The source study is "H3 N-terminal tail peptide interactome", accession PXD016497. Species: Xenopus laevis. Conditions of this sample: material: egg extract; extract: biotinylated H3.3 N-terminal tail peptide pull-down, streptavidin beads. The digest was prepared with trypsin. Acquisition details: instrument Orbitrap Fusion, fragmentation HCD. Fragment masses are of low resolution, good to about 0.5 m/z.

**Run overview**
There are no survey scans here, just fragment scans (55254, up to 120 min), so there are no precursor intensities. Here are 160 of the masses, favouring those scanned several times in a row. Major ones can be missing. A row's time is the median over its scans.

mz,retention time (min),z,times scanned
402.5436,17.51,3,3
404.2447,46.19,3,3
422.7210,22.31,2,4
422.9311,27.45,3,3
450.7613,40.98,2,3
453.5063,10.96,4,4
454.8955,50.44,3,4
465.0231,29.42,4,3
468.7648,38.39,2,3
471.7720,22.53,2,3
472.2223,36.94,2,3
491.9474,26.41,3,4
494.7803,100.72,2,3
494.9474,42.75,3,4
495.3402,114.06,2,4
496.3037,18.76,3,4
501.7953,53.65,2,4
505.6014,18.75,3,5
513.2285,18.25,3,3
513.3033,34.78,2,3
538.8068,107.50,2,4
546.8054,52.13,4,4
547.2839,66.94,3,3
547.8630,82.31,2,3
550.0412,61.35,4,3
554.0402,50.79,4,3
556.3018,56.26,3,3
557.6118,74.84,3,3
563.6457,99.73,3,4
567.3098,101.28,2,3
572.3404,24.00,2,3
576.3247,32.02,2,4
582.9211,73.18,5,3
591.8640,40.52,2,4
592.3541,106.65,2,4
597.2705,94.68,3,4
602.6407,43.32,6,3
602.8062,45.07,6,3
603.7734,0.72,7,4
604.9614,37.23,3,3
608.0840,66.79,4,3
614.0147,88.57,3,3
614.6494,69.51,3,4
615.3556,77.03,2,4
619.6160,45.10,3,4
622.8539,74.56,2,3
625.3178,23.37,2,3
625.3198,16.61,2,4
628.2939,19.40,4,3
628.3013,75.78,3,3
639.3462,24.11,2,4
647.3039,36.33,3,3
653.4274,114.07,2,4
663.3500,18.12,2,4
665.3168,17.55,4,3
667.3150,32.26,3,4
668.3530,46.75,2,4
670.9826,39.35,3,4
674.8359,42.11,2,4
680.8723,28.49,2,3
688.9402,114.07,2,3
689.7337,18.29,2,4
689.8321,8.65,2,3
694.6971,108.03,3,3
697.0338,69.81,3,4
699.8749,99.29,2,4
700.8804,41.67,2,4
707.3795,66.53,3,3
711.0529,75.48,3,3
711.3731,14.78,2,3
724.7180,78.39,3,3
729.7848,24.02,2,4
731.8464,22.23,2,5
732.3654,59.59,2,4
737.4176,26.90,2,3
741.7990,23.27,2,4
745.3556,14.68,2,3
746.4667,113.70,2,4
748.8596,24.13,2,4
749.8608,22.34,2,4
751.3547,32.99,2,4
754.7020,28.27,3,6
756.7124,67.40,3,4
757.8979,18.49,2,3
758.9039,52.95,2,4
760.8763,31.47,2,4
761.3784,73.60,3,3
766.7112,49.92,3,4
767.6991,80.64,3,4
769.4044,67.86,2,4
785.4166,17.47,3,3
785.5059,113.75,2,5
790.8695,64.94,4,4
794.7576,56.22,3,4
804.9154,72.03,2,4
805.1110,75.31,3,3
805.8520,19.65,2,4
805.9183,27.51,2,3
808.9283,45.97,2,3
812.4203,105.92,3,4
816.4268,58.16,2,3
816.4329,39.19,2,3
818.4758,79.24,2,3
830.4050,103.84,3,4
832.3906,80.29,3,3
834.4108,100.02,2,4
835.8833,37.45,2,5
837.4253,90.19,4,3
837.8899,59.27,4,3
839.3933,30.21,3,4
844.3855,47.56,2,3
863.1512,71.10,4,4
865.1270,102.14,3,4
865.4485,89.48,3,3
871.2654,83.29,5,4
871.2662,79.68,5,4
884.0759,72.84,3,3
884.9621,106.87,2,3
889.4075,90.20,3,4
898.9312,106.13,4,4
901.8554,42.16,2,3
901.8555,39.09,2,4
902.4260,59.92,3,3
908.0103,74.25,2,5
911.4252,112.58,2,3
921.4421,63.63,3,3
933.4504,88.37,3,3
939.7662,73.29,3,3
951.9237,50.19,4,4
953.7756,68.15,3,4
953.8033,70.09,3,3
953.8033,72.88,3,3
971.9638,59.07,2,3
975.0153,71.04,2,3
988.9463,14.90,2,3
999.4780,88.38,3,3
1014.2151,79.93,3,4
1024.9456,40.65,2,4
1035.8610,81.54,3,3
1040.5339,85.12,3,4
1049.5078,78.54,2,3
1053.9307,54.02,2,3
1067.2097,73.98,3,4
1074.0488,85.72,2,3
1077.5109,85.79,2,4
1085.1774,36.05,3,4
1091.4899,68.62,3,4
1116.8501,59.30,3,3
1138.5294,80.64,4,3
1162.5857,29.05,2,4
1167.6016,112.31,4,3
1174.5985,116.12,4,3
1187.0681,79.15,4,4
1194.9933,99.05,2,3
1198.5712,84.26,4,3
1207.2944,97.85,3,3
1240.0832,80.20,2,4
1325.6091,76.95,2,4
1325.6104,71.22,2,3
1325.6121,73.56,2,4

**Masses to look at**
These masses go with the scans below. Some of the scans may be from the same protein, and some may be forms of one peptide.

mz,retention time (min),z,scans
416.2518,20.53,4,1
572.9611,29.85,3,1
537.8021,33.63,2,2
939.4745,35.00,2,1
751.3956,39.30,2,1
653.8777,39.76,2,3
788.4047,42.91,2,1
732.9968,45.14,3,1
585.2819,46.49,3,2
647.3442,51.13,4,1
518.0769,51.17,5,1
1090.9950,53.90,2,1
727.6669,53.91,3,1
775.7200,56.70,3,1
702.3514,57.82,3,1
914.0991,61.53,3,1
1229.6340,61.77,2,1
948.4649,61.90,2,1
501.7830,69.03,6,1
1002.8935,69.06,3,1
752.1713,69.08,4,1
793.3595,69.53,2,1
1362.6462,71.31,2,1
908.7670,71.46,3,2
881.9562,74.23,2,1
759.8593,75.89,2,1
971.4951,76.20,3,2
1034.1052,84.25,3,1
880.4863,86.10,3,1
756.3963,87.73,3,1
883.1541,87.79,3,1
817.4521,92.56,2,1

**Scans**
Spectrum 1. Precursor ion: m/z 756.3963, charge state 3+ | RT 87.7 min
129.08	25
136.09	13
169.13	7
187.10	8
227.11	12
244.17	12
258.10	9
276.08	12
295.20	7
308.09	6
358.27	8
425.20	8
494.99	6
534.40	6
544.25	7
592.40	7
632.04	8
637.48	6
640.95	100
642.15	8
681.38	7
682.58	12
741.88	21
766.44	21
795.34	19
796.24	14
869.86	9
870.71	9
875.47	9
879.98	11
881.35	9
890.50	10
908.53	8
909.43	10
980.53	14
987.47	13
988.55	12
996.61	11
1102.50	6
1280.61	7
Ions assigned: 276.08 is y2 +EK, 987.47 is y8, 1102.50 is y9 +D, 534.40 is b4, 681.38 is b5 +F, 795.34 is b6 +N, 258.10 is y2-H2O, 890.50 is b7-H2O, 129.08 is a1 or y1-H2O
Peptide call: RFETFNIQQDIEKLLDEK selected as M+1 - 70% or RFETFN[+0.9840]IQQDIEKLLDEK - 10% or something else - 20%
Either deamidation, or the instrument picked a heavier isotope.
From: Glutathione peroxidase (gpx1.L, A0A8J0Q3V1), if the peptide is right

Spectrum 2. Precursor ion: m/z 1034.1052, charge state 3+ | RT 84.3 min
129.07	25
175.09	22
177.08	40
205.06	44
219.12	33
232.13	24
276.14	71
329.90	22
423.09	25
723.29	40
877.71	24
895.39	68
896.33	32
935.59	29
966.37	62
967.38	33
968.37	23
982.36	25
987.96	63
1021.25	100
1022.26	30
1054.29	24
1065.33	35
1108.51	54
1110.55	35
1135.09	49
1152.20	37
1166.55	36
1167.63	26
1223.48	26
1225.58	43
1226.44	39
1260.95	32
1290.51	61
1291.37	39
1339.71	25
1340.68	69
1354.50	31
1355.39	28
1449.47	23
Ions assigned: 175.09 is y1 +R, 232.13 is y2 +G, 1021.25 is y9, 1223.48 is y11 +DS, 1354.50 is y12 +M, 877.71 is y16++, 1065.33 is y19++ +MED, 1152.20 is y21++ +SS, 1225.58 is y22++ +F, 1290.51 is y23++ +E, 1339.71 is y24++ +V, 966.37 is y26+++ +AF, 205.06 is b2 +GF, 276.14 is b3 +A, 423.09 is b4 +F, 987.96 is b18-H2O++, 177.08 is a2, 1108.51 is y10 or y20++, 1022.26 is y9 isotope, 1355.39 is y12 isotope
Peptide call: GFAFVEFSSMEDAKEAMDSCNNTEVEGR - 99%
From: a variant or close relative of Nucleolin (ncl, P20397)

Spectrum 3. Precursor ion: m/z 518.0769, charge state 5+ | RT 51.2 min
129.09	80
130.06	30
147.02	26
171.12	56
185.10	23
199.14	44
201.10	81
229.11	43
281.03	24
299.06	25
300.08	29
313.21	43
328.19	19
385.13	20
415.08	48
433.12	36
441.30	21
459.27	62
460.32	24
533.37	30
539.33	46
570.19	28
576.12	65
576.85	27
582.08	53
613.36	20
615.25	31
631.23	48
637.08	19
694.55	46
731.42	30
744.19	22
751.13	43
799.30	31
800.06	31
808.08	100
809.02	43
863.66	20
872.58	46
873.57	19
Ions assigned: 147.02 is y1 +K, 459.27 is y4 +PSK, 731.42 is y7 +SGK, 637.08 is y12++, 694.55 is y13++ +D, 751.13 is y14++ +L, 808.08 is y15++ +N, 539.33 is y15+++, 872.58 is y16++ +E, 582.08 is y16+++, 615.25 is y17+++ +V, 199.14 is b2 +VV, 328.19 is b3 +E, 385.13 is b4 +G, 631.23 is b6 +MD, 744.19 is b7 +I, 129.09 is y1-H2O, 441.30 is y4-H2O, 863.66 is y16-H2O++, 613.36 is b6-H2O, 171.12 is a2, 300.08 is a3, 460.32 is y4 isotope
Peptide call: VVEGMDIVENLDRLGSQSGKPSKK - 99%
From: Peptidyl-prolyl cis-trans isomerase (ppia.S, Q8AVP8)

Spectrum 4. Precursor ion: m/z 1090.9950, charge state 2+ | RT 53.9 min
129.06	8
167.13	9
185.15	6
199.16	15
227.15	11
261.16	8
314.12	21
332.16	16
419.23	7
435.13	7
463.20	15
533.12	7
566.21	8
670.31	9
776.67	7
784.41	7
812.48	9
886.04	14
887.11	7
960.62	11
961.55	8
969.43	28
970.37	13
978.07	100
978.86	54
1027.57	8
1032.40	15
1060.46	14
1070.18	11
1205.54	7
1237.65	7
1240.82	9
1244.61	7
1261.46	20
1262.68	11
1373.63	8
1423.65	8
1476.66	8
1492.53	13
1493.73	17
Ions assigned: 261.16 is y3 +GGK, 419.23 is y5 +GT, 533.12 is y6 +N, 670.31 is y7 +H, 784.41 is y8 +N, 1032.40 is y10 +FT, 1261.46 is y13 +GGD, 1492.53 is y15 +CQ, 812.48 is y16++ +M, 886.04 is y17++ +F, 978.07 is y19++ +PS, 227.15 is b2 +II, 129.06 is y1-H2O, 1244.61 is y13-NH3, 1493.73 is b14-H2O, 199.16 is a2
Peptide call: IIPSFMCQGGDFTNHNGTGGK - 99%
From: Peptidyl-prolyl cis-trans isomerase (ppia.S, Q8AVP8)

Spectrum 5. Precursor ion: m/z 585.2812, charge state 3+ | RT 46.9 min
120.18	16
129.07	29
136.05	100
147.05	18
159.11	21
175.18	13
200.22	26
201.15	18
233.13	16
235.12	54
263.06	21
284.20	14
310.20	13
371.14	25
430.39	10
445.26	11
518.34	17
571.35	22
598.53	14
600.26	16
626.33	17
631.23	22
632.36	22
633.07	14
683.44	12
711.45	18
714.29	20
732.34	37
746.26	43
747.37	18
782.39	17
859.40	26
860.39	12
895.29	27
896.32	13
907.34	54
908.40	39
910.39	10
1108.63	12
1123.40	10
Ions assigned: 147.05 is y1 +K, 284.20 is y2 +H, 371.14 is y3 +S, 518.34 is y4 +F, 746.26 is y6 +DL, 859.40 is y7 +L, 430.39 is y7++, 732.34 is b6, 895.29 is b7 +Y, 1123.40 is b9 +LD, 129.07 is y1-H2O, 714.29 is b6-H2O, 683.44 is b11-H2O++, 631.23 is b5 or y5, 136.05 is immonium Y, 747.37 is y6 isotope, 860.39 is y7 isotope, 896.32 is b7 isotope
Peptide call: KEEEDTYLDLFSHK - 99%
From: KH domain-containing, RNA-binding, signal transduction-associated protein 1 (XELAEV_18015216mg, A0A974HVR4)

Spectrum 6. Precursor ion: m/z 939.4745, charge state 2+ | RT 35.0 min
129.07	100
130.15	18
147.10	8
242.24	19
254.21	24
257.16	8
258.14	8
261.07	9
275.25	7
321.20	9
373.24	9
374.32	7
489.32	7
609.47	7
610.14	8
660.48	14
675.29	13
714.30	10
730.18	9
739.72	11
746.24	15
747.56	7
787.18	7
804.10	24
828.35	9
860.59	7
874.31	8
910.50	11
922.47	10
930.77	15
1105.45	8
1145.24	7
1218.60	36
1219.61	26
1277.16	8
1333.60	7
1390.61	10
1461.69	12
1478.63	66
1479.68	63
Ions assigned: 147.10 is y1 +K, 275.25 is y2 +Q, 489.32 is y4 +DV, 675.29 is y6 +AD, 746.24 is y7 +A, 1218.60 is y11, 610.14 is y11++, 1478.63 is y13 +PY, 739.72 is y13++, 804.10 is y14++ +K, 660.48 is b6, 129.07 is y1-H2O, 257.16 is y2-H2O, 258.14 is y2-NH3, 1461.69 is y13-NH3, 254.21 is b3-H2O, 930.77 is prec-H2O++, 1219.61 is y11 isotope, 1479.68 is y13 isotope
Peptide call: GTIKPYPNFNAADDVQK - 99%
From: Annexin (anxa4.L, Q90X16)

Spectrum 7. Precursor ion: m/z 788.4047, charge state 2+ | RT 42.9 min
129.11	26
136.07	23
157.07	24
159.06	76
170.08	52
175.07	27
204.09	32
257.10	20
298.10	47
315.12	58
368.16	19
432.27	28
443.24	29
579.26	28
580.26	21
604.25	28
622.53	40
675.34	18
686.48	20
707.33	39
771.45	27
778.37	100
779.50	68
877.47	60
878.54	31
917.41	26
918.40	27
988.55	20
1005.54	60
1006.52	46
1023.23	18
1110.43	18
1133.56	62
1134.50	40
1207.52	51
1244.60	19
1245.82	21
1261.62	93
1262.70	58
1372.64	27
Ions assigned: 175.07 is y1 +R, 432.27 is y4 +SAV, 579.26 is y5 +F, 707.33 is y6 +Q, 778.37 is y7 +A, 877.47 is y8 +V, 1005.54 is y9 +Q, 1133.56 is y10 +Q, 1261.62 is y11 +Q, 315.12 is b2 +WQ, 443.24 is b3 +Q, 157.07 is y1-H2O, 257.10 is y2-NH3, 988.55 is y9-NH3, 1244.60 is y11-NH3, 1372.64 is y12-NH3, 686.48 is y12-H2O++, 298.10 is b2-NH3, 878.54 is y8 isotope, 1006.52 is y9 isotope, 1134.50 is y10 isotope, 1262.70 is y11 isotope
Peptide call: WQQQQVAQFSAVR - 99%
From: Gem-associated protein 2 (gemin2, O42260)

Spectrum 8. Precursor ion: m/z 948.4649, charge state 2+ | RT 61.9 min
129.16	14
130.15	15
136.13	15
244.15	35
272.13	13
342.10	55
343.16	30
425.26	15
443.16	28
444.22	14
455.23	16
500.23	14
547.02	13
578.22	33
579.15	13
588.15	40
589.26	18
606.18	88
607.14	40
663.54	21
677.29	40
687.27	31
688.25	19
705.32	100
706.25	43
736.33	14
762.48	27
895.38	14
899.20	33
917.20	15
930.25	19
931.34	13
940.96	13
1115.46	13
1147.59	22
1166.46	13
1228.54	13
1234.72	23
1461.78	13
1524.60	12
Ions assigned: no ion series assigned
Peptide call: no confident match

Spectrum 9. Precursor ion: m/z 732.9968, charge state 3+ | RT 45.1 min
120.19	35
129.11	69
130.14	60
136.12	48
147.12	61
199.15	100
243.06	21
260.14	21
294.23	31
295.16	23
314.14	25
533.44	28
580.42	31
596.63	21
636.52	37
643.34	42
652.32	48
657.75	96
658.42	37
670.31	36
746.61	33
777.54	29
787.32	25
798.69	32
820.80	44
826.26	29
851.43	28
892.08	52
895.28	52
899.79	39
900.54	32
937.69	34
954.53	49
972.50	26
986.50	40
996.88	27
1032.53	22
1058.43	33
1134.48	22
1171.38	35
Compared with scan 4, the neutral mass is about 15.99 Da heavier. Shared peaks include that scan's y6, y7 and y10. Moved by the same mass, divided by the ion's charge: scan 4's y16++ to 820.80.
Ions assigned: 147.12 is y1 +K, 533.44 is y6, 670.31 is y7 +H, 1032.53 is y10 +FTN, 746.61 is y15++, 820.80 is y16++ +M[+15.9949], 596.63 is y17+++ +F, 937.69 is y18++ +S, 657.75 is y19+++ +P, 129.11 is y1-H2O, 243.06 is y3-H2O, 199.15 is a2, 120.19 is immonium F
Peptide call: IIPSFM[+15.9949]CQGGDFTNHNGTGGK - 90%
From: Peptidyl-prolyl cis-trans isomerase (ppia.S, Q8AVP8)

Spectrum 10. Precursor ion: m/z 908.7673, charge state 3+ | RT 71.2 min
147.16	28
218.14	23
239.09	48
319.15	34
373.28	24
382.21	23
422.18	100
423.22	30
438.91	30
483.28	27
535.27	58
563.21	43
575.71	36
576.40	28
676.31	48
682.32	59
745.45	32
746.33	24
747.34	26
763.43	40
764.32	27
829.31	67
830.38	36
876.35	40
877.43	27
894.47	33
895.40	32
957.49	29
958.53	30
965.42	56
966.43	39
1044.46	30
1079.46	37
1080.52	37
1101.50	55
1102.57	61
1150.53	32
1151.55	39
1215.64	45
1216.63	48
Ions assigned: 147.16 is y1 +K, 218.14 is y2 +A, 319.15 is y3 +T, 422.18 is y4 +C, 535.27 is y5 +I, 682.32 is y6 +F, 829.31 is y7 +F, 957.49 is y8 +Q, 1044.46 is y9 +S, 1101.50 is y10 +G, 1215.64 is y11 +N, 239.09 is b2 +HT, 563.21 is b6, 676.31 is b7 +L, 763.43 is b8 +S, 382.21 is b8++, 894.47 is b9 +M, 965.42 is b10 +A, 483.28 is b10++, 1079.46 is b11 +N, 1150.53 is b12 +A, 575.71 is b12++, 373.28 is b8-H2O++, 876.35 is b9-H2O, 438.91 is b9-H2O++, 747.34 is b16-NH3++, 423.22 is y4 isotope, 830.38 is y7 isotope, 877.43 is b9-H2O isotope, 966.43 is b10 isotope
Peptide call: HTGPGILSMANAGSNTNGSQFFICTAK - 99%
From: Peptidyl-prolyl cis-trans isomerase (ppia.S, Q8AVP8)

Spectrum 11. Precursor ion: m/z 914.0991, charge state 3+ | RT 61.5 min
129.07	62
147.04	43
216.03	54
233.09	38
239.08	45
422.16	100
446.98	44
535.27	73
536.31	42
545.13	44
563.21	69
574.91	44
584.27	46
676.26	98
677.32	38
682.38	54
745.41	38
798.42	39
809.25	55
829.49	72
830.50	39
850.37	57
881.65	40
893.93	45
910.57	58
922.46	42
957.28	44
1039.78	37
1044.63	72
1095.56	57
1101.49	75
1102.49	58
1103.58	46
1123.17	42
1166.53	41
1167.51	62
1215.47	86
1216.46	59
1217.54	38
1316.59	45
Compared with scan 10, the neutral mass is about 16.00 Da heavier. Shared peaks include scan 10's y4, y5, y6, y7, y8, y9, y10 and y11. Moved by the same mass: that scan's b9 to 910.57, b11 to 1095.56, b12 to 1166.53.
Ions assigned: 147.04 is y1 +K, 422.16 is y4 +CTA, 535.27 is y5 +I, 682.38 is y6 +F, 829.49 is y7 +F, 957.28 is y8 +Q, 1044.63 is y9 +S, 1101.49 is y10 +G, 1215.47 is y11 +N, 1316.59 is y12 +T, 239.08 is b2 +HT, 563.21 is b6, 676.26 is b7 +L, 910.57 is b9 +SM[+15.9949], 1095.56 is b11 +AN, 1166.53 is b12 +A, 129.07 is y1-H2O, 745.41 is b8-H2O, 677.32 is b7 isotope, 830.50 is y7 isotope, 1102.49 is y10 isotope, 1216.46 is y11 isotope
Peptide call: HTGPGILSM[+15.9949]ANAGSNTNGSQFFICTAK - 99%
From: Peptidyl-prolyl cis-trans isomerase (ppia.S, Q8AVP8)

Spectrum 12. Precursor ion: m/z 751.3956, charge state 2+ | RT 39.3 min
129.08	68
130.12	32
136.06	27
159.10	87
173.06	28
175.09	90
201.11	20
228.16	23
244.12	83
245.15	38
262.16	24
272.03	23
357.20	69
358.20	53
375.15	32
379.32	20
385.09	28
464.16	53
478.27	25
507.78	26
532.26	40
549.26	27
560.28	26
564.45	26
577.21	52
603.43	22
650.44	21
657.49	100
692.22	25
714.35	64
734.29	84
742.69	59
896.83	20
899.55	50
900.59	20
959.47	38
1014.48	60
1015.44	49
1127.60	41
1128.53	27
Ions assigned: 175.09 is y1 +R, 379.32 is y3 +FG, 478.27 is y4 +V, 577.21 is y5 +V, 714.35 is y6 +H, 899.55 is y8 +GK, 1014.48 is y9 +D, 507.78 is y9++, 1127.60 is y10 +L, 564.45 is y10++, 657.49 is y11++ +W, 375.15 is b3 +TSW, 603.43 is b5 +LD, 560.28 is y5-NH3, 357.20 is b3-H2O, 742.69 is prec-H2O++, 159.10 is immonium W, 900.59 is y8 isotope, 1015.44 is y9 isotope, 1128.53 is y10 isotope
Peptide call: TSWLDGKHVVFGR - 99%
From: Peptidyl-prolyl cis-trans isomerase (ppia.S, Q8AVP8)

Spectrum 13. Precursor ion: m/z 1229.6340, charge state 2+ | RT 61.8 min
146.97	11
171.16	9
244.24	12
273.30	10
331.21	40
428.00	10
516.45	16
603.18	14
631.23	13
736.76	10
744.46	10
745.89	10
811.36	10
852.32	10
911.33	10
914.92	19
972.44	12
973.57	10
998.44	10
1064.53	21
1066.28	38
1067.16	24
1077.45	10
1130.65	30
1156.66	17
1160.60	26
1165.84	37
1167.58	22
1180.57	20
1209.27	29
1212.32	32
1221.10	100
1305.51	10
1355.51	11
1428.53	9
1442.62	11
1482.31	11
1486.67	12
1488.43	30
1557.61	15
Relative to scan 3, the neutral mass is about 128.09 Da lighter. Shared peaks include that scan's b6, b7 and y1. Shifted by that mass: that scan's y4 to 331.21 (y3 here).
Ions assigned: 146.97 is y1 +K, 331.21 is y3 +PS, 1486.67 is y14, 914.92 is y17++ +IVE, 1066.28 is y20++ +GMD, 1130.65 is y21++ +E, 1180.57 is y22++ +V, 631.23 is b6, 744.46 is b7 +I, 972.44 is b9 +VE, 1064.53 is b20++, 1156.66 is b22++ +PS, 171.16 is a2, 1442.62 is a13, 516.45 is y5 or b5, 603.18 is y6 or a6
Peptide call: VVEGMDIVENLDRLGSQSGKPSK - 90%
From: Peptidyl-prolyl cis-trans isomerase (ppia.S, Q8AVP8)

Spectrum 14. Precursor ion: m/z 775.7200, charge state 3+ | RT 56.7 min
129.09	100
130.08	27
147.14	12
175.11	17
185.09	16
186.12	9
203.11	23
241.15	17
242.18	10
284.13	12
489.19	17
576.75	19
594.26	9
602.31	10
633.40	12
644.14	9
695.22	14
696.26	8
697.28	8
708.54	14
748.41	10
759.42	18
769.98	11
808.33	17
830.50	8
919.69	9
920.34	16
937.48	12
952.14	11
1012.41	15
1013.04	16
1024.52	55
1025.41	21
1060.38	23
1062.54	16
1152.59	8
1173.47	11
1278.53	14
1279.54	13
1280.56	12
Ions assigned: 147.14 is y1 +K, 594.26 is y5, 808.33 is y7 +LT, 937.48 is y8 +E, 1024.52 is y9 +S, 1152.59 is y10 +K, 576.75 is y10++, 633.40 is y11++ +L, 748.41 is y13++ +DD, 1012.41 is y18++, 708.54 is y19+++ +V, 203.11 is b2 +TT, 602.31 is b6, 830.50 is b8 +LD, 1060.38 is b10 +DD, 1173.47 is b11 +L, 759.42 is b14++ +KSE, 952.14 is b18++, 129.09 is y1-H2O, 185.09 is b2-H2O, 284.13 is b3-H2O, 697.28 is b7-H2O, 175.11 is a2, 695.22 is y6 or b13++, 920.34 is y16++ or y8-NH3, 769.98 is prec-H2O+++
Peptide call: TTVGKDLDDDLKSELTGNFEK - 99%
From: Annexin (anxa4.L, Q90X16)

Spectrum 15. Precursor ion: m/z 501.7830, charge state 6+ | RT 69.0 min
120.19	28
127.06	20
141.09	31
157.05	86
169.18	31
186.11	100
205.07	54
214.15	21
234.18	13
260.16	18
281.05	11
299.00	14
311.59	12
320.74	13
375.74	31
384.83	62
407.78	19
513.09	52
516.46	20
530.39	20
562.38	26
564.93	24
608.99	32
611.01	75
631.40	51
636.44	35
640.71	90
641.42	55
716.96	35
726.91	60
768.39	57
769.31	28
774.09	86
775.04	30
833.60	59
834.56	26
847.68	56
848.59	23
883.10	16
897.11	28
Ions assigned: 530.39 is y4, 631.40 is y5 +T, 768.39 is y6 +H, 384.83 is y6++, 640.71 is y16+++, 214.15 is b2 +NV, 833.60 is b15++, 186.11 is a2, 120.19 is immonium F, 769.31 is y6 isotope
Peptide call: NVTMPAVFRAPIRPDIVNFVHTNLRK - 90%
From: Large ribosomal subunit protein uL4A (rpl4-a, P08429)

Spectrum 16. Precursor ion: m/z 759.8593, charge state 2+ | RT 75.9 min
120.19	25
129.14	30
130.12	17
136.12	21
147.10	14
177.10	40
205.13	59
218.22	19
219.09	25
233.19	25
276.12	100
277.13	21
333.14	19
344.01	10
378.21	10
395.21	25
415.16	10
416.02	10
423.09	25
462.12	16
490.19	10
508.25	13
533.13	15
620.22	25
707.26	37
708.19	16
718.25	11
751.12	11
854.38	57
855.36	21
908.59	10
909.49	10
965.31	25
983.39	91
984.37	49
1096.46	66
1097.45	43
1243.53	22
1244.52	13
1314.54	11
Ions assigned: 147.10 is y1 +K, 218.22 is y2 +A, 333.14 is y3 +D, 462.12 is y4 +E, 533.13 is y5 +A, 620.22 is y6 +S, 707.26 is y7 +S, 854.38 is y8 +F, 983.39 is y9 +E, 1096.46 is y10 +I, 1243.53 is y11 +F, 1314.54 is y12 +A, 205.13 is b2 +GF, 276.12 is b3 +A, 423.09 is b4 +F, 129.14 is y1-H2O, 965.31 is y9-H2O, 177.10 is a2, 395.21 is a4, 508.25 is a5, 751.12 is prec-H2O++, 120.19 is immonium F, 708.19 is y7 isotope, 855.36 is y8 isotope, 984.37 is y9 isotope, 1097.45 is y10 isotope, 1244.52 is y11 isotope
Peptide call: GFAFIEFSSAEDAK - 99%
From: Nucleolin (ncl, P20397)

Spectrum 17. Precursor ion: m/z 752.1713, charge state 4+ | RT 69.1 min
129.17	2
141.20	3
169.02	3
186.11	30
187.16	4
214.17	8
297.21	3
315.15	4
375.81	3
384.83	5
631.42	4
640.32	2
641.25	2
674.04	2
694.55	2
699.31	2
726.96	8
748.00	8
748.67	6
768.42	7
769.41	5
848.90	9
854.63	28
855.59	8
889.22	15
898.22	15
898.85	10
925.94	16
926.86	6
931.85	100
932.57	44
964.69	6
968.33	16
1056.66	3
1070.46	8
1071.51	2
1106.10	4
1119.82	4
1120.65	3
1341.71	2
Same neutral mass as scan 15, at another charge and at about the same time. Shared peaks include that scan's b2, y5, y6 and y6++.
Ions assigned: 631.42 is y5, 768.42 is y6 +H, 384.83 is y6++, 898.22 is y23+++, 931.85 is y24+++ +T, 964.69 is y25+++ +V, 214.17 is b2 +NV, 315.15 is b3 +T, 1119.82 is b20++, 129.17 is y1-H2O, 297.21 is b3-H2O, 186.11 is a2, 854.63 is y22+++ or y14++, 925.94 is y24-H2O+++ or y24-NH3+++, 748.00 is prec-H2O++++, 769.41 is y6 isotope
Peptide call: NVTMPAVFRAPIRPDIVNFVHTNLRK - 90%
From: Large ribosomal subunit protein uL4A (rpl4-a, P08429)

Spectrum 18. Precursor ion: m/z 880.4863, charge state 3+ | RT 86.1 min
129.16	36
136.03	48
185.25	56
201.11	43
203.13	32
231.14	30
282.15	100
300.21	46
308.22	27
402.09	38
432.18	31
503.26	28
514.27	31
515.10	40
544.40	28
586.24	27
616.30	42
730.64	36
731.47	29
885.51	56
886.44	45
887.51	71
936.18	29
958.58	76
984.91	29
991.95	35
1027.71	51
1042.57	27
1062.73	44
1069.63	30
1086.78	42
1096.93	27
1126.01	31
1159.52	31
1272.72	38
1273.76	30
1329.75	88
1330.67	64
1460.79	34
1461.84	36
Ions assigned: no ion series assigned
Peptide call: not identified

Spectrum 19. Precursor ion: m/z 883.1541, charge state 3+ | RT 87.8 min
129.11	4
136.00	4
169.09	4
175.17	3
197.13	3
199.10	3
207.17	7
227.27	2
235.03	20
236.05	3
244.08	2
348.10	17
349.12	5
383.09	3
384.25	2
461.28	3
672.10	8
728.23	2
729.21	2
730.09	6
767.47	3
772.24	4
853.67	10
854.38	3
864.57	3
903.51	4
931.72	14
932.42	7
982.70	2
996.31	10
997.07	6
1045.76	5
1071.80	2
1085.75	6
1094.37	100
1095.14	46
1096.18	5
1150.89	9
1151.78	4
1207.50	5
Ions assigned: 175.17 is y1 +R, 672.10 is y13++, 772.24 is y15++ +SI, 853.67 is y16++ +Y, 931.72 is y18++ +GV, 996.31 is y19++ +E, 1045.76 is y20++ +V, 1094.37 is y21++ +P, 1150.89 is y22++ +L, 1207.50 is y23++ +L, 854.38 is y24+++ +F, 235.03 is b2 +SF, 348.10 is b3 +L, 461.28 is b4 +L, 207.17 is a2, 136.00 is immonium Y
Peptide call: SFLLPVEGVYSIPGRGTVVTGTLER - 90%
From: Elongation factor Tu (LOC108704215, A0A8J1LYE7)

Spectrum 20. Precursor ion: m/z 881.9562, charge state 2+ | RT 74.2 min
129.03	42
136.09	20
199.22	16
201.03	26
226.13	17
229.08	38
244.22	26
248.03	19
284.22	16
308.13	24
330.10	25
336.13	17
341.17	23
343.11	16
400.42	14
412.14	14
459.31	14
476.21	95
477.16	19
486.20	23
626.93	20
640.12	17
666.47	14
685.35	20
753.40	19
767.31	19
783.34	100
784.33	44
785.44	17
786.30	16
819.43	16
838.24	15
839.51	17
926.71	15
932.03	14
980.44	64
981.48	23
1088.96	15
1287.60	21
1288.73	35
Ions assigned: 248.03 is y2 +TK, 783.34 is y7, 1288.73 is y12, 199.22 is b2 +VV, 980.44 is b9, 129.03 is y1-H2O, 343.11 is y3-H2O, 136.09 is immonium Y, 784.33 is y7 isotope, 981.48 is b9 isotope
Peptide call: VVYISCGEEHTAILTK - 90%
From: HECT and RLD domain containing E3 ubiquitin protein ligase 3 L homeolog isoform X1 (herc3.L, A0A8J1M458)

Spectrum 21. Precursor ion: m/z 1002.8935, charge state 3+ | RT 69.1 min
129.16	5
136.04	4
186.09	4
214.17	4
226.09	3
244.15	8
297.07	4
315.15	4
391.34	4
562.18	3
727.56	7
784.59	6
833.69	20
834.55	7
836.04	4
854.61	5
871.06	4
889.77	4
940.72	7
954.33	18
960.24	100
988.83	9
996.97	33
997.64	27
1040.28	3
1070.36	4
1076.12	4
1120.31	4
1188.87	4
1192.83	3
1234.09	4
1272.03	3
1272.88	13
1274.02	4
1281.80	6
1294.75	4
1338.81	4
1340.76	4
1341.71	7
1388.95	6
Ions assigned: 1340.76 is y11, 960.24 is y16++, 214.17 is b2 +NV, 315.15 is b3 +T, 727.56 is b13++, 833.69 is b15++ +PD, 954.33 is b25+++, 129.16 is y1-H2O, 997.64 is y8-NH3, 297.07 is b3-H2O, 186.09 is a2
Peptide call: NVTMPAVFRAPIRPDIVNFVHTNLRK selected as M+1 - 90%
From: Large ribosomal subunit protein uL4A (rpl4-a, P08429)

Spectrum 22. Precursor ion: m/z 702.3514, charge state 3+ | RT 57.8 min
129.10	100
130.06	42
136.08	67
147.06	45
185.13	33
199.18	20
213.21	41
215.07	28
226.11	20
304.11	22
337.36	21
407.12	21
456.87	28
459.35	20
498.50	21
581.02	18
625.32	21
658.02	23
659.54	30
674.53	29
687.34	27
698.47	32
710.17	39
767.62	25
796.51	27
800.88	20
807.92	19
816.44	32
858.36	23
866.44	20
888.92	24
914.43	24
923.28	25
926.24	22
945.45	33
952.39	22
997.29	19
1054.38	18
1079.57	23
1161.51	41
Ions assigned: 147.06 is y1 +K, 459.35 is y4 +KAL, 687.34 is y6 +VE, 816.44 is y7 +E, 945.45 is y8 +E, 1161.51 is y10 +SE, 625.32 is y11++ +S, 698.47 is y12++ +F, 659.54 is y17+++, 923.28 is b16++, 129.10 is y1-H2O, 796.51 is y14-H2O++, 914.43 is b16-H2O++, 581.02 is b10++ or y10++, 710.17 is b12++ or b6, 136.08 is immonium Y
Peptide call: KFGYVDFSSEEEVEKALK - 99%
From: Nucleolin (ncl, P20397)

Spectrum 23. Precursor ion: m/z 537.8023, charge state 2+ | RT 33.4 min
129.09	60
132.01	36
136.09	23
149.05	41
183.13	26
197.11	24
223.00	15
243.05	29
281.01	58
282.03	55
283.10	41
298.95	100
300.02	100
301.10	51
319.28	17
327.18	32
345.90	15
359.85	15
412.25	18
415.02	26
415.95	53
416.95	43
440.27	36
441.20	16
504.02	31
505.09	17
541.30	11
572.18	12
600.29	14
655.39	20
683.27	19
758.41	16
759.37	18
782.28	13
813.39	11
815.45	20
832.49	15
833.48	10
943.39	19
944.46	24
Ions assigned: 132.01 is y1 +L, 327.18 is b3 +KVV, 440.27 is b4 +I, 541.30 is b5 +T, 655.39 is b6 +N, 758.41 is b7 +C, 815.45 is b8 +G, 943.39 is b9 +Q, 243.05 is y2-NH3, 412.25 is a4
Peptide call: KVVITNCGQL - 99%
From: Peptidyl-prolyl cis-trans isomerase (ppia.S, Q8AVP8)

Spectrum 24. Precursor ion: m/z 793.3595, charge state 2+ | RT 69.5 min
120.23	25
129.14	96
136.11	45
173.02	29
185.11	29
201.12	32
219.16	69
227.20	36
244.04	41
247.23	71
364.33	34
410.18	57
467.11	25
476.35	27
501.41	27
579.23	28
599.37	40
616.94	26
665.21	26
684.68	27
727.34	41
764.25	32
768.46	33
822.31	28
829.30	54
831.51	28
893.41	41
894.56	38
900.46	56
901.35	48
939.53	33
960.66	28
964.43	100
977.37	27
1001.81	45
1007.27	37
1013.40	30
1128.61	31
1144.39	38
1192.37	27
Ions assigned: 476.35 is y4, 579.23 is y5 +C, 822.31 is y7 +NE, 893.41 is y8 +A, 964.43 is y9 +A, 1192.37 is y11 +DI, 247.23 is b2 +VF, 764.25 is b7, 219.16 is a2, 665.21 is a6, 120.23 is immonium F
Peptide call: VFFDIAANECPM[+15.9949]GR - 99%
From: Peptidyl-prolyl cis-trans isomerase (ppia.S, Q8AVP8)

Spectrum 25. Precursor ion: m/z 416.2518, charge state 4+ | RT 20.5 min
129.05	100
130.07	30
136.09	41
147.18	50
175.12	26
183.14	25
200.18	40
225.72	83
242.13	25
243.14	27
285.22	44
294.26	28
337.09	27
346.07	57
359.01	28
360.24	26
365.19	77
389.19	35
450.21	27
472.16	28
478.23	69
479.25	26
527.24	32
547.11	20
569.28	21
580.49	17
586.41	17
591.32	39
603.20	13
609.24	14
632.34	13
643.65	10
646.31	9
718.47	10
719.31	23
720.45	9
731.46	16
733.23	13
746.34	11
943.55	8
Ions assigned: 147.18 is y1 +K, 346.07 is y3 +KA, 943.55 is y8, 294.26 is b2 +RH, 365.19 is b3 +A, 183.14 is b3++, 478.23 is b4 +I, 591.32 is b5 +L, 719.31 is b6 +Q, 200.18 is y2-H2O, 337.09 is a3, 450.21 is a4, 129.05 is a1 or y1-H2O, 479.25 is b4 isotope, 720.45 is b6 isotope
Peptide call: RHAILQQLENIKAK - 99%
From: Large ribosomal subunit protein uL4A (rpl4-a, P08429) (or a close relative)

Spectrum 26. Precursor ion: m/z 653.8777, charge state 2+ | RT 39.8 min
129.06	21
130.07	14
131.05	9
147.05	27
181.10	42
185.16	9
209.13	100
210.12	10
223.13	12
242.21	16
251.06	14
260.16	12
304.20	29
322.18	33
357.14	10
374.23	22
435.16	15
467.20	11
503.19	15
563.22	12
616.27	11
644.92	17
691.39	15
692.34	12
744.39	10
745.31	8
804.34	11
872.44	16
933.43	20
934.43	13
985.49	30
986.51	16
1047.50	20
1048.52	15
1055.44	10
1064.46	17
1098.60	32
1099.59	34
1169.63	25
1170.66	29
Ions assigned: 147.05 is y1 +K, 260.16 is y2 +I, 374.23 is y3 +N, 503.19 is y4 +E, 616.27 is y5 +L, 744.39 is y6 +Q, 872.44 is y7 +Q, 985.49 is y8 +L, 1098.60 is y9 +I, 1169.63 is y10 +A, 209.13 is b2 +HA, 322.18 is b3 +I, 435.16 is b4 +L, 563.22 is b5 +Q, 691.39 is b6 +Q, 804.34 is b7 +L, 933.43 is b8 +E, 467.20 is b8++, 1047.50 is b9 +N, 129.06 is y1-H2O, 242.21 is y2-H2O, 357.14 is y3-NH3, 304.20 is b3-H2O, 181.10 is a2, 644.92 is prec-H2O++, 934.43 is b8 isotope, 986.51 is y8 isotope, 1048.52 is b9 isotope
Peptide call: HAILQQLENIK - 99%
From: Large ribosomal subunit protein uL4A (rpl4-a, P08429) (or a close relative)

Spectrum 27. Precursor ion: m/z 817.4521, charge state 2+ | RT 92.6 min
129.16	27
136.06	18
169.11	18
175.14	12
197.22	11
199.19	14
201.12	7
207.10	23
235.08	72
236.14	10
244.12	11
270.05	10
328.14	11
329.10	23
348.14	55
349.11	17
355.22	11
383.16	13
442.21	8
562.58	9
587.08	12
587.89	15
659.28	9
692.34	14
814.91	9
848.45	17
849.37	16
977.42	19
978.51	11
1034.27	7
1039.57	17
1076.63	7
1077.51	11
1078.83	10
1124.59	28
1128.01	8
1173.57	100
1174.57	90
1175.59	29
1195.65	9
Relative to scan 19, this peptide measures about 1013.55 Da lighter. Shared peaks include that scan's b2, b3 and y1.
Ions assigned: 175.14 is y1 +R, 329.10 is y3 +PG, 442.21 is y4 +I, 692.34 is y6 +YS, 848.45 is y8 +GV, 977.42 is y9 +E, 1076.63 is y10 +V, 1173.57 is y11 +P, 235.08 is b2 +SF, 348.14 is b3 +L, 207.10 is a2, 1077.51 is a10, 136.06 is immonium Y, 978.51 is y9 isotope, 1174.57 is y11 isotope
Peptide call: SFLLPVEGVYSIPGR - 99%
From: Elongation factor Tu (LOC108704215, A0A8J1LYE7)

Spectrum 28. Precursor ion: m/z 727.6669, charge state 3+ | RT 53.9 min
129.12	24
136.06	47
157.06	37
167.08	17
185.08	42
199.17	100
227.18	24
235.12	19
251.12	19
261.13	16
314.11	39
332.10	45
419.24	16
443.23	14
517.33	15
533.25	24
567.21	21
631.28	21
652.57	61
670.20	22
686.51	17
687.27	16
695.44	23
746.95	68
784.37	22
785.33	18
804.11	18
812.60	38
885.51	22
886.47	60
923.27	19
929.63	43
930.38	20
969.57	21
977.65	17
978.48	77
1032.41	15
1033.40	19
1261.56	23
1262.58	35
The same neutral mass as scan 4, at another charge and at about the same time. Recurring here: that scan's y3, y5, y6, y7, y8, y10, y13 and y16++.
Ions assigned: 261.13 is y3 +GGK, 419.24 is y5 +GT, 533.25 is y6 +N, 670.20 is y7 +H, 784.37 is y8 +N, 885.51 is y9 +T, 443.23 is y9++, 1032.41 is y10 +F, 1261.56 is y13 +GGD, 631.28 is y13++, 695.44 is y14++ +Q, 746.95 is y15++ +C, 812.60 is y16++ +M, 929.63 is y18++ +SF, 652.57 is y19+++ +P, 227.18 is b2 +II, 129.12 is y1-H2O, 686.51 is y14-H2O++, 199.17 is a2
Peptide call: IIPSFMCQGGDFTNHNGTGGK - 99%
From: Peptidyl-prolyl cis-trans isomerase (ppia.S, Q8AVP8)

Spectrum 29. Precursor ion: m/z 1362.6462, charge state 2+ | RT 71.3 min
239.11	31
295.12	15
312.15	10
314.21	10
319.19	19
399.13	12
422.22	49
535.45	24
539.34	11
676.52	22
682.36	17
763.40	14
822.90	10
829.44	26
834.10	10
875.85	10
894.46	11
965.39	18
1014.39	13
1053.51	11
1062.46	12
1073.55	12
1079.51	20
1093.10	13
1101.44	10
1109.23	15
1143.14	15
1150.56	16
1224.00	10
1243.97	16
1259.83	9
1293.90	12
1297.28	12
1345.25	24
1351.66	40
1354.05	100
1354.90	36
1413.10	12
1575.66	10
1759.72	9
The same neutral mass as scan 10, in a different charge state and at about the same time. Shared peaks include that scan's b10, b11, b12, y3, y4, y6, y7 and y10.
Ions assigned: 319.19 is y3 +TAK, 422.22 is y4 +C, 682.36 is y6 +FI, 829.44 is y7 +F, 1101.44 is y10 +GSQ, 1759.72 is y17, 239.11 is b2 +HT, 676.52 is b7, 763.40 is b8 +S, 894.46 is b9 +M, 965.39 is b10 +A, 1079.51 is b11 +N, 1150.56 is b12 +A, 1062.46 is b11-NH3, 1354.05 is prec-H2O++
Peptide call: HTGPGILSMANAGSNTNGSQFFICTAK - 99%
From: Peptidyl-prolyl cis-trans isomerase (ppia.S, Q8AVP8)

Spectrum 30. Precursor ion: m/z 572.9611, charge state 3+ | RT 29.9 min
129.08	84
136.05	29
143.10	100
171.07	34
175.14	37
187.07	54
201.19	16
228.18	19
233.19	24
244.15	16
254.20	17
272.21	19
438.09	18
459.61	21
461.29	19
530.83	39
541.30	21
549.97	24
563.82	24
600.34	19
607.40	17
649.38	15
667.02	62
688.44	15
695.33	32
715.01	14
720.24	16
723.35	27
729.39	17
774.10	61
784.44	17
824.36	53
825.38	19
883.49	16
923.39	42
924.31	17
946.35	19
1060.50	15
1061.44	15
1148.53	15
Ions assigned: 175.14 is y1 +R, 461.29 is y4 +TAN, 695.33 is y6 +YA, 824.36 is y7 +E, 923.39 is y8 +V, 1060.50 is y9 +H, 530.83 is y9++, 667.02 is y12++ +NAS, 723.35 is y13++ +I, 774.10 is y14++ +T, 171.07 is b2 +GI, 272.21 is b3 +T, 715.01 is b14++, 254.20 is b3-H2O, 143.10 is a2, 244.15 is a3, 136.05 is immonium Y, 825.38 is y7 isotope, 924.31 is y8 isotope
Peptide call: GITINASHVEYATANR - 99%
From: Elongation factor Tu (LOC108704215, A0A8J1LYE7)

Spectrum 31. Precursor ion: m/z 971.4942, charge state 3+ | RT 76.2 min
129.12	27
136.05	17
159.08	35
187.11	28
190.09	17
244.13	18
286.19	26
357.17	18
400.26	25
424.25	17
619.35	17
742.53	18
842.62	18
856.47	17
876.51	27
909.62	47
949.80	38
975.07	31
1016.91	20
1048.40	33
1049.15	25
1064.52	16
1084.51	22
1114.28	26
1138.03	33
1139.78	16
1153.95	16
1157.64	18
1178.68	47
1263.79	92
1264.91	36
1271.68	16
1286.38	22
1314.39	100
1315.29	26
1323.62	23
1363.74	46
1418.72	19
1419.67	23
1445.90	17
Ions assigned: 742.53 is y7, 842.62 is y16++, 975.07 is y18++ +HQ, 1048.40 is y19++ +F, 1114.28 is y20++ +M, 1178.68 is y21++ +E, 1314.39 is y24++ +TGI, 876.51 is y24+++, 1363.74 is y25++ +V, 909.62 is y25+++, 187.11 is b2 +SV, 286.19 is b3 +V, 1323.62 is y13-H2O, 159.08 is a2, 1263.79 is y23++ or b24++
Peptide call: SVVTGIEMFHQNLDRAEAGDNLGALVR - 90%
From: Elongation factor Tu (LOC108704215, A0A8J1LYE7)

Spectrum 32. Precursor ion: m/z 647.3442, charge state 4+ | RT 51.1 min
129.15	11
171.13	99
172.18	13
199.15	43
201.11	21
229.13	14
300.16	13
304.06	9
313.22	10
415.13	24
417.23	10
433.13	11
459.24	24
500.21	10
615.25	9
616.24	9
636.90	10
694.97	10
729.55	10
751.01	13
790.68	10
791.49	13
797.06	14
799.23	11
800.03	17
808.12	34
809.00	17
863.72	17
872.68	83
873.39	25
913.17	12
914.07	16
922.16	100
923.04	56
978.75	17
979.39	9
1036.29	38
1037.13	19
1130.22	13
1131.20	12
The same neutral mass as scan 3, at another charge and at about the same time. Recurring here: scan 3's b2, y4, y12++, y14++, y15++, y16++ and y17+++.
Ions assigned: 459.24 is y4, 636.90 is y12++, 751.01 is y14++ +LD, 808.12 is y15++ +N, 872.68 is y16++ +E, 922.16 is y17++ +V, 615.25 is y17+++, 978.75 is y18++ +I, 1036.29 is y19++ +D, 1130.22 is y21++ +GM, 797.06 is y22+++ +E, 199.15 is b2 +VV, 913.17 is y17-H2O++, 171.13 is a2, 300.16 is a3
Peptide call: VVEGMDIVENLDRLGSQSGKPSKK - 90%
From: Peptidyl-prolyl cis-trans isomerase (ppia.S, Q8AVP8)

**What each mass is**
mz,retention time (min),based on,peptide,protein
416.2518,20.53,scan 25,RHAILQQLENIKAK,rpl4-a (or a close relative)
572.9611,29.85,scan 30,GITINASHVEYATANR,Elongation factor Tu (A0A8J1LYE7)
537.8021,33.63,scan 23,KVVITNCGQL,ppia.S
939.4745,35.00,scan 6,GTIKPYPNFNAADDVQK,anxa4.L
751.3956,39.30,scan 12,TSWLDGKHVVFGR,ppia.S
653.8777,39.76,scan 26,HAILQQLENIK,rpl4-a (or a close relative)
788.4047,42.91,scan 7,WQQQQVAQFSAVR,gemin2
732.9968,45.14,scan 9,IIPSFM[+15.9949]CQGGDFTNHNGTGGK,ppia.S
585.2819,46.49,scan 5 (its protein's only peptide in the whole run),KEEEDTYLDLFSHK,"KH domain-containing, RNA-binding, signal transduction-associated protein 1 (A0A974HVR4) (rests on one peptide)"
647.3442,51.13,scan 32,VVEGMDIVENLDRLGSQSGKPSKK,ppia.S
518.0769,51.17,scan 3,VVEGMDIVENLDRLGSQSGKPSKK,ppia.S
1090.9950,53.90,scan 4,IIPSFMCQGGDFTNHNGTGGK,ppia.S
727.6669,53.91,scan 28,IIPSFMCQGGDFTNHNGTGGK,ppia.S
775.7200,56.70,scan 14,TTVGKDLDDDLKSELTGNFEK,anxa4.L
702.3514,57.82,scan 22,KFGYVDFSSEEEVEKALK,ncl
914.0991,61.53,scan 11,HTGPGILSM[+15.9949]ANAGSNTNGSQFFICTAK,ppia.S
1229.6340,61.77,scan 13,VVEGMDIVENLDRLGSQSGKPSK,ppia.S
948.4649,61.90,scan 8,not assigned,-
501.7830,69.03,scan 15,NVTMPAVFRAPIRPDIVNFVHTNLRK,rpl4-a
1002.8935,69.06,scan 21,NVTMPAVFRAPIRPDIVNFVHTNLRK selected as M+1,rpl4-a
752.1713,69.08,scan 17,NVTMPAVFRAPIRPDIVNFVHTNLRK,rpl4-a
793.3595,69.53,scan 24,VFFDIAANECPM[+15.9949]GR,ppia.S
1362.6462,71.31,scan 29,HTGPGILSMANAGSNTNGSQFFICTAK,ppia.S
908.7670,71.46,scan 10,HTGPGILSMANAGSNTNGSQFFICTAK,ppia.S
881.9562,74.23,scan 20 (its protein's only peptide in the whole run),VVYISCGEEHTAILTK,herc3.L (rests on one peptide)
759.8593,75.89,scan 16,GFAFIEFSSAEDAK,ncl
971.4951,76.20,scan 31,SVVTGIEMFHQNLDRAEAGDNLGALVR,Elongation factor Tu (A0A8J1LYE7)
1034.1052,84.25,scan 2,GFAFVEFSSMEDAKEAMDSCNNTEVEGR,a variant or close relative of ncl
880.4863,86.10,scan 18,not assigned,-
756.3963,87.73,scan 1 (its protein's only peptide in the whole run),RFETFNIQQDIEKLLDEK selected as M+1 (uncertain),"gpx1.L, if the peptide is right (rests on one peptide)"
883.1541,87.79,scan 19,SFLLPVEGVYSIPGRGTVVTGTLER,Elongation factor Tu (A0A8J1LYE7)
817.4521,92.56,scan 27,SFLLPVEGVYSIPGR,Elongation factor Tu (A0A8J1LYE7)

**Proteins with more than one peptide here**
- Scans 2, 16 and 22: 3 peptides of Nucleolin (ncl, P20397) or of its close relatives.
- Scans 3, 4, 9, 10, 11, 12, 13, 23, 24, 28, 29 and 32: 7 peptides of Peptidyl-prolyl cis-trans isomerase (ppia.S, Q8AVP8). These scans cover residues 6-19, 56-76 and 92-164 of its 164 residues.
- Scans 6 and 14: 2 peptides of Annexin (anxa4.L, Q90X16). These scans cover residues 8-24 and 60-80 of its 321 residues.
- Scans 15, 17, 21, 25 and 26: 3 peptides of Large ribosomal subunit protein uL4A (rpl4-a, P08429). These scans cover residues 25-50 and 341-354 of its 396 residues. 2 of the peptides could also come from a close relative.
- Scans 19, 27, 30 and 31: 4 peptides of Elongation factor Tu (LOC108704215, A0A8J1LYE7). These scans cover residues 105-120, 257-281 and 301-327 of its 452 residues.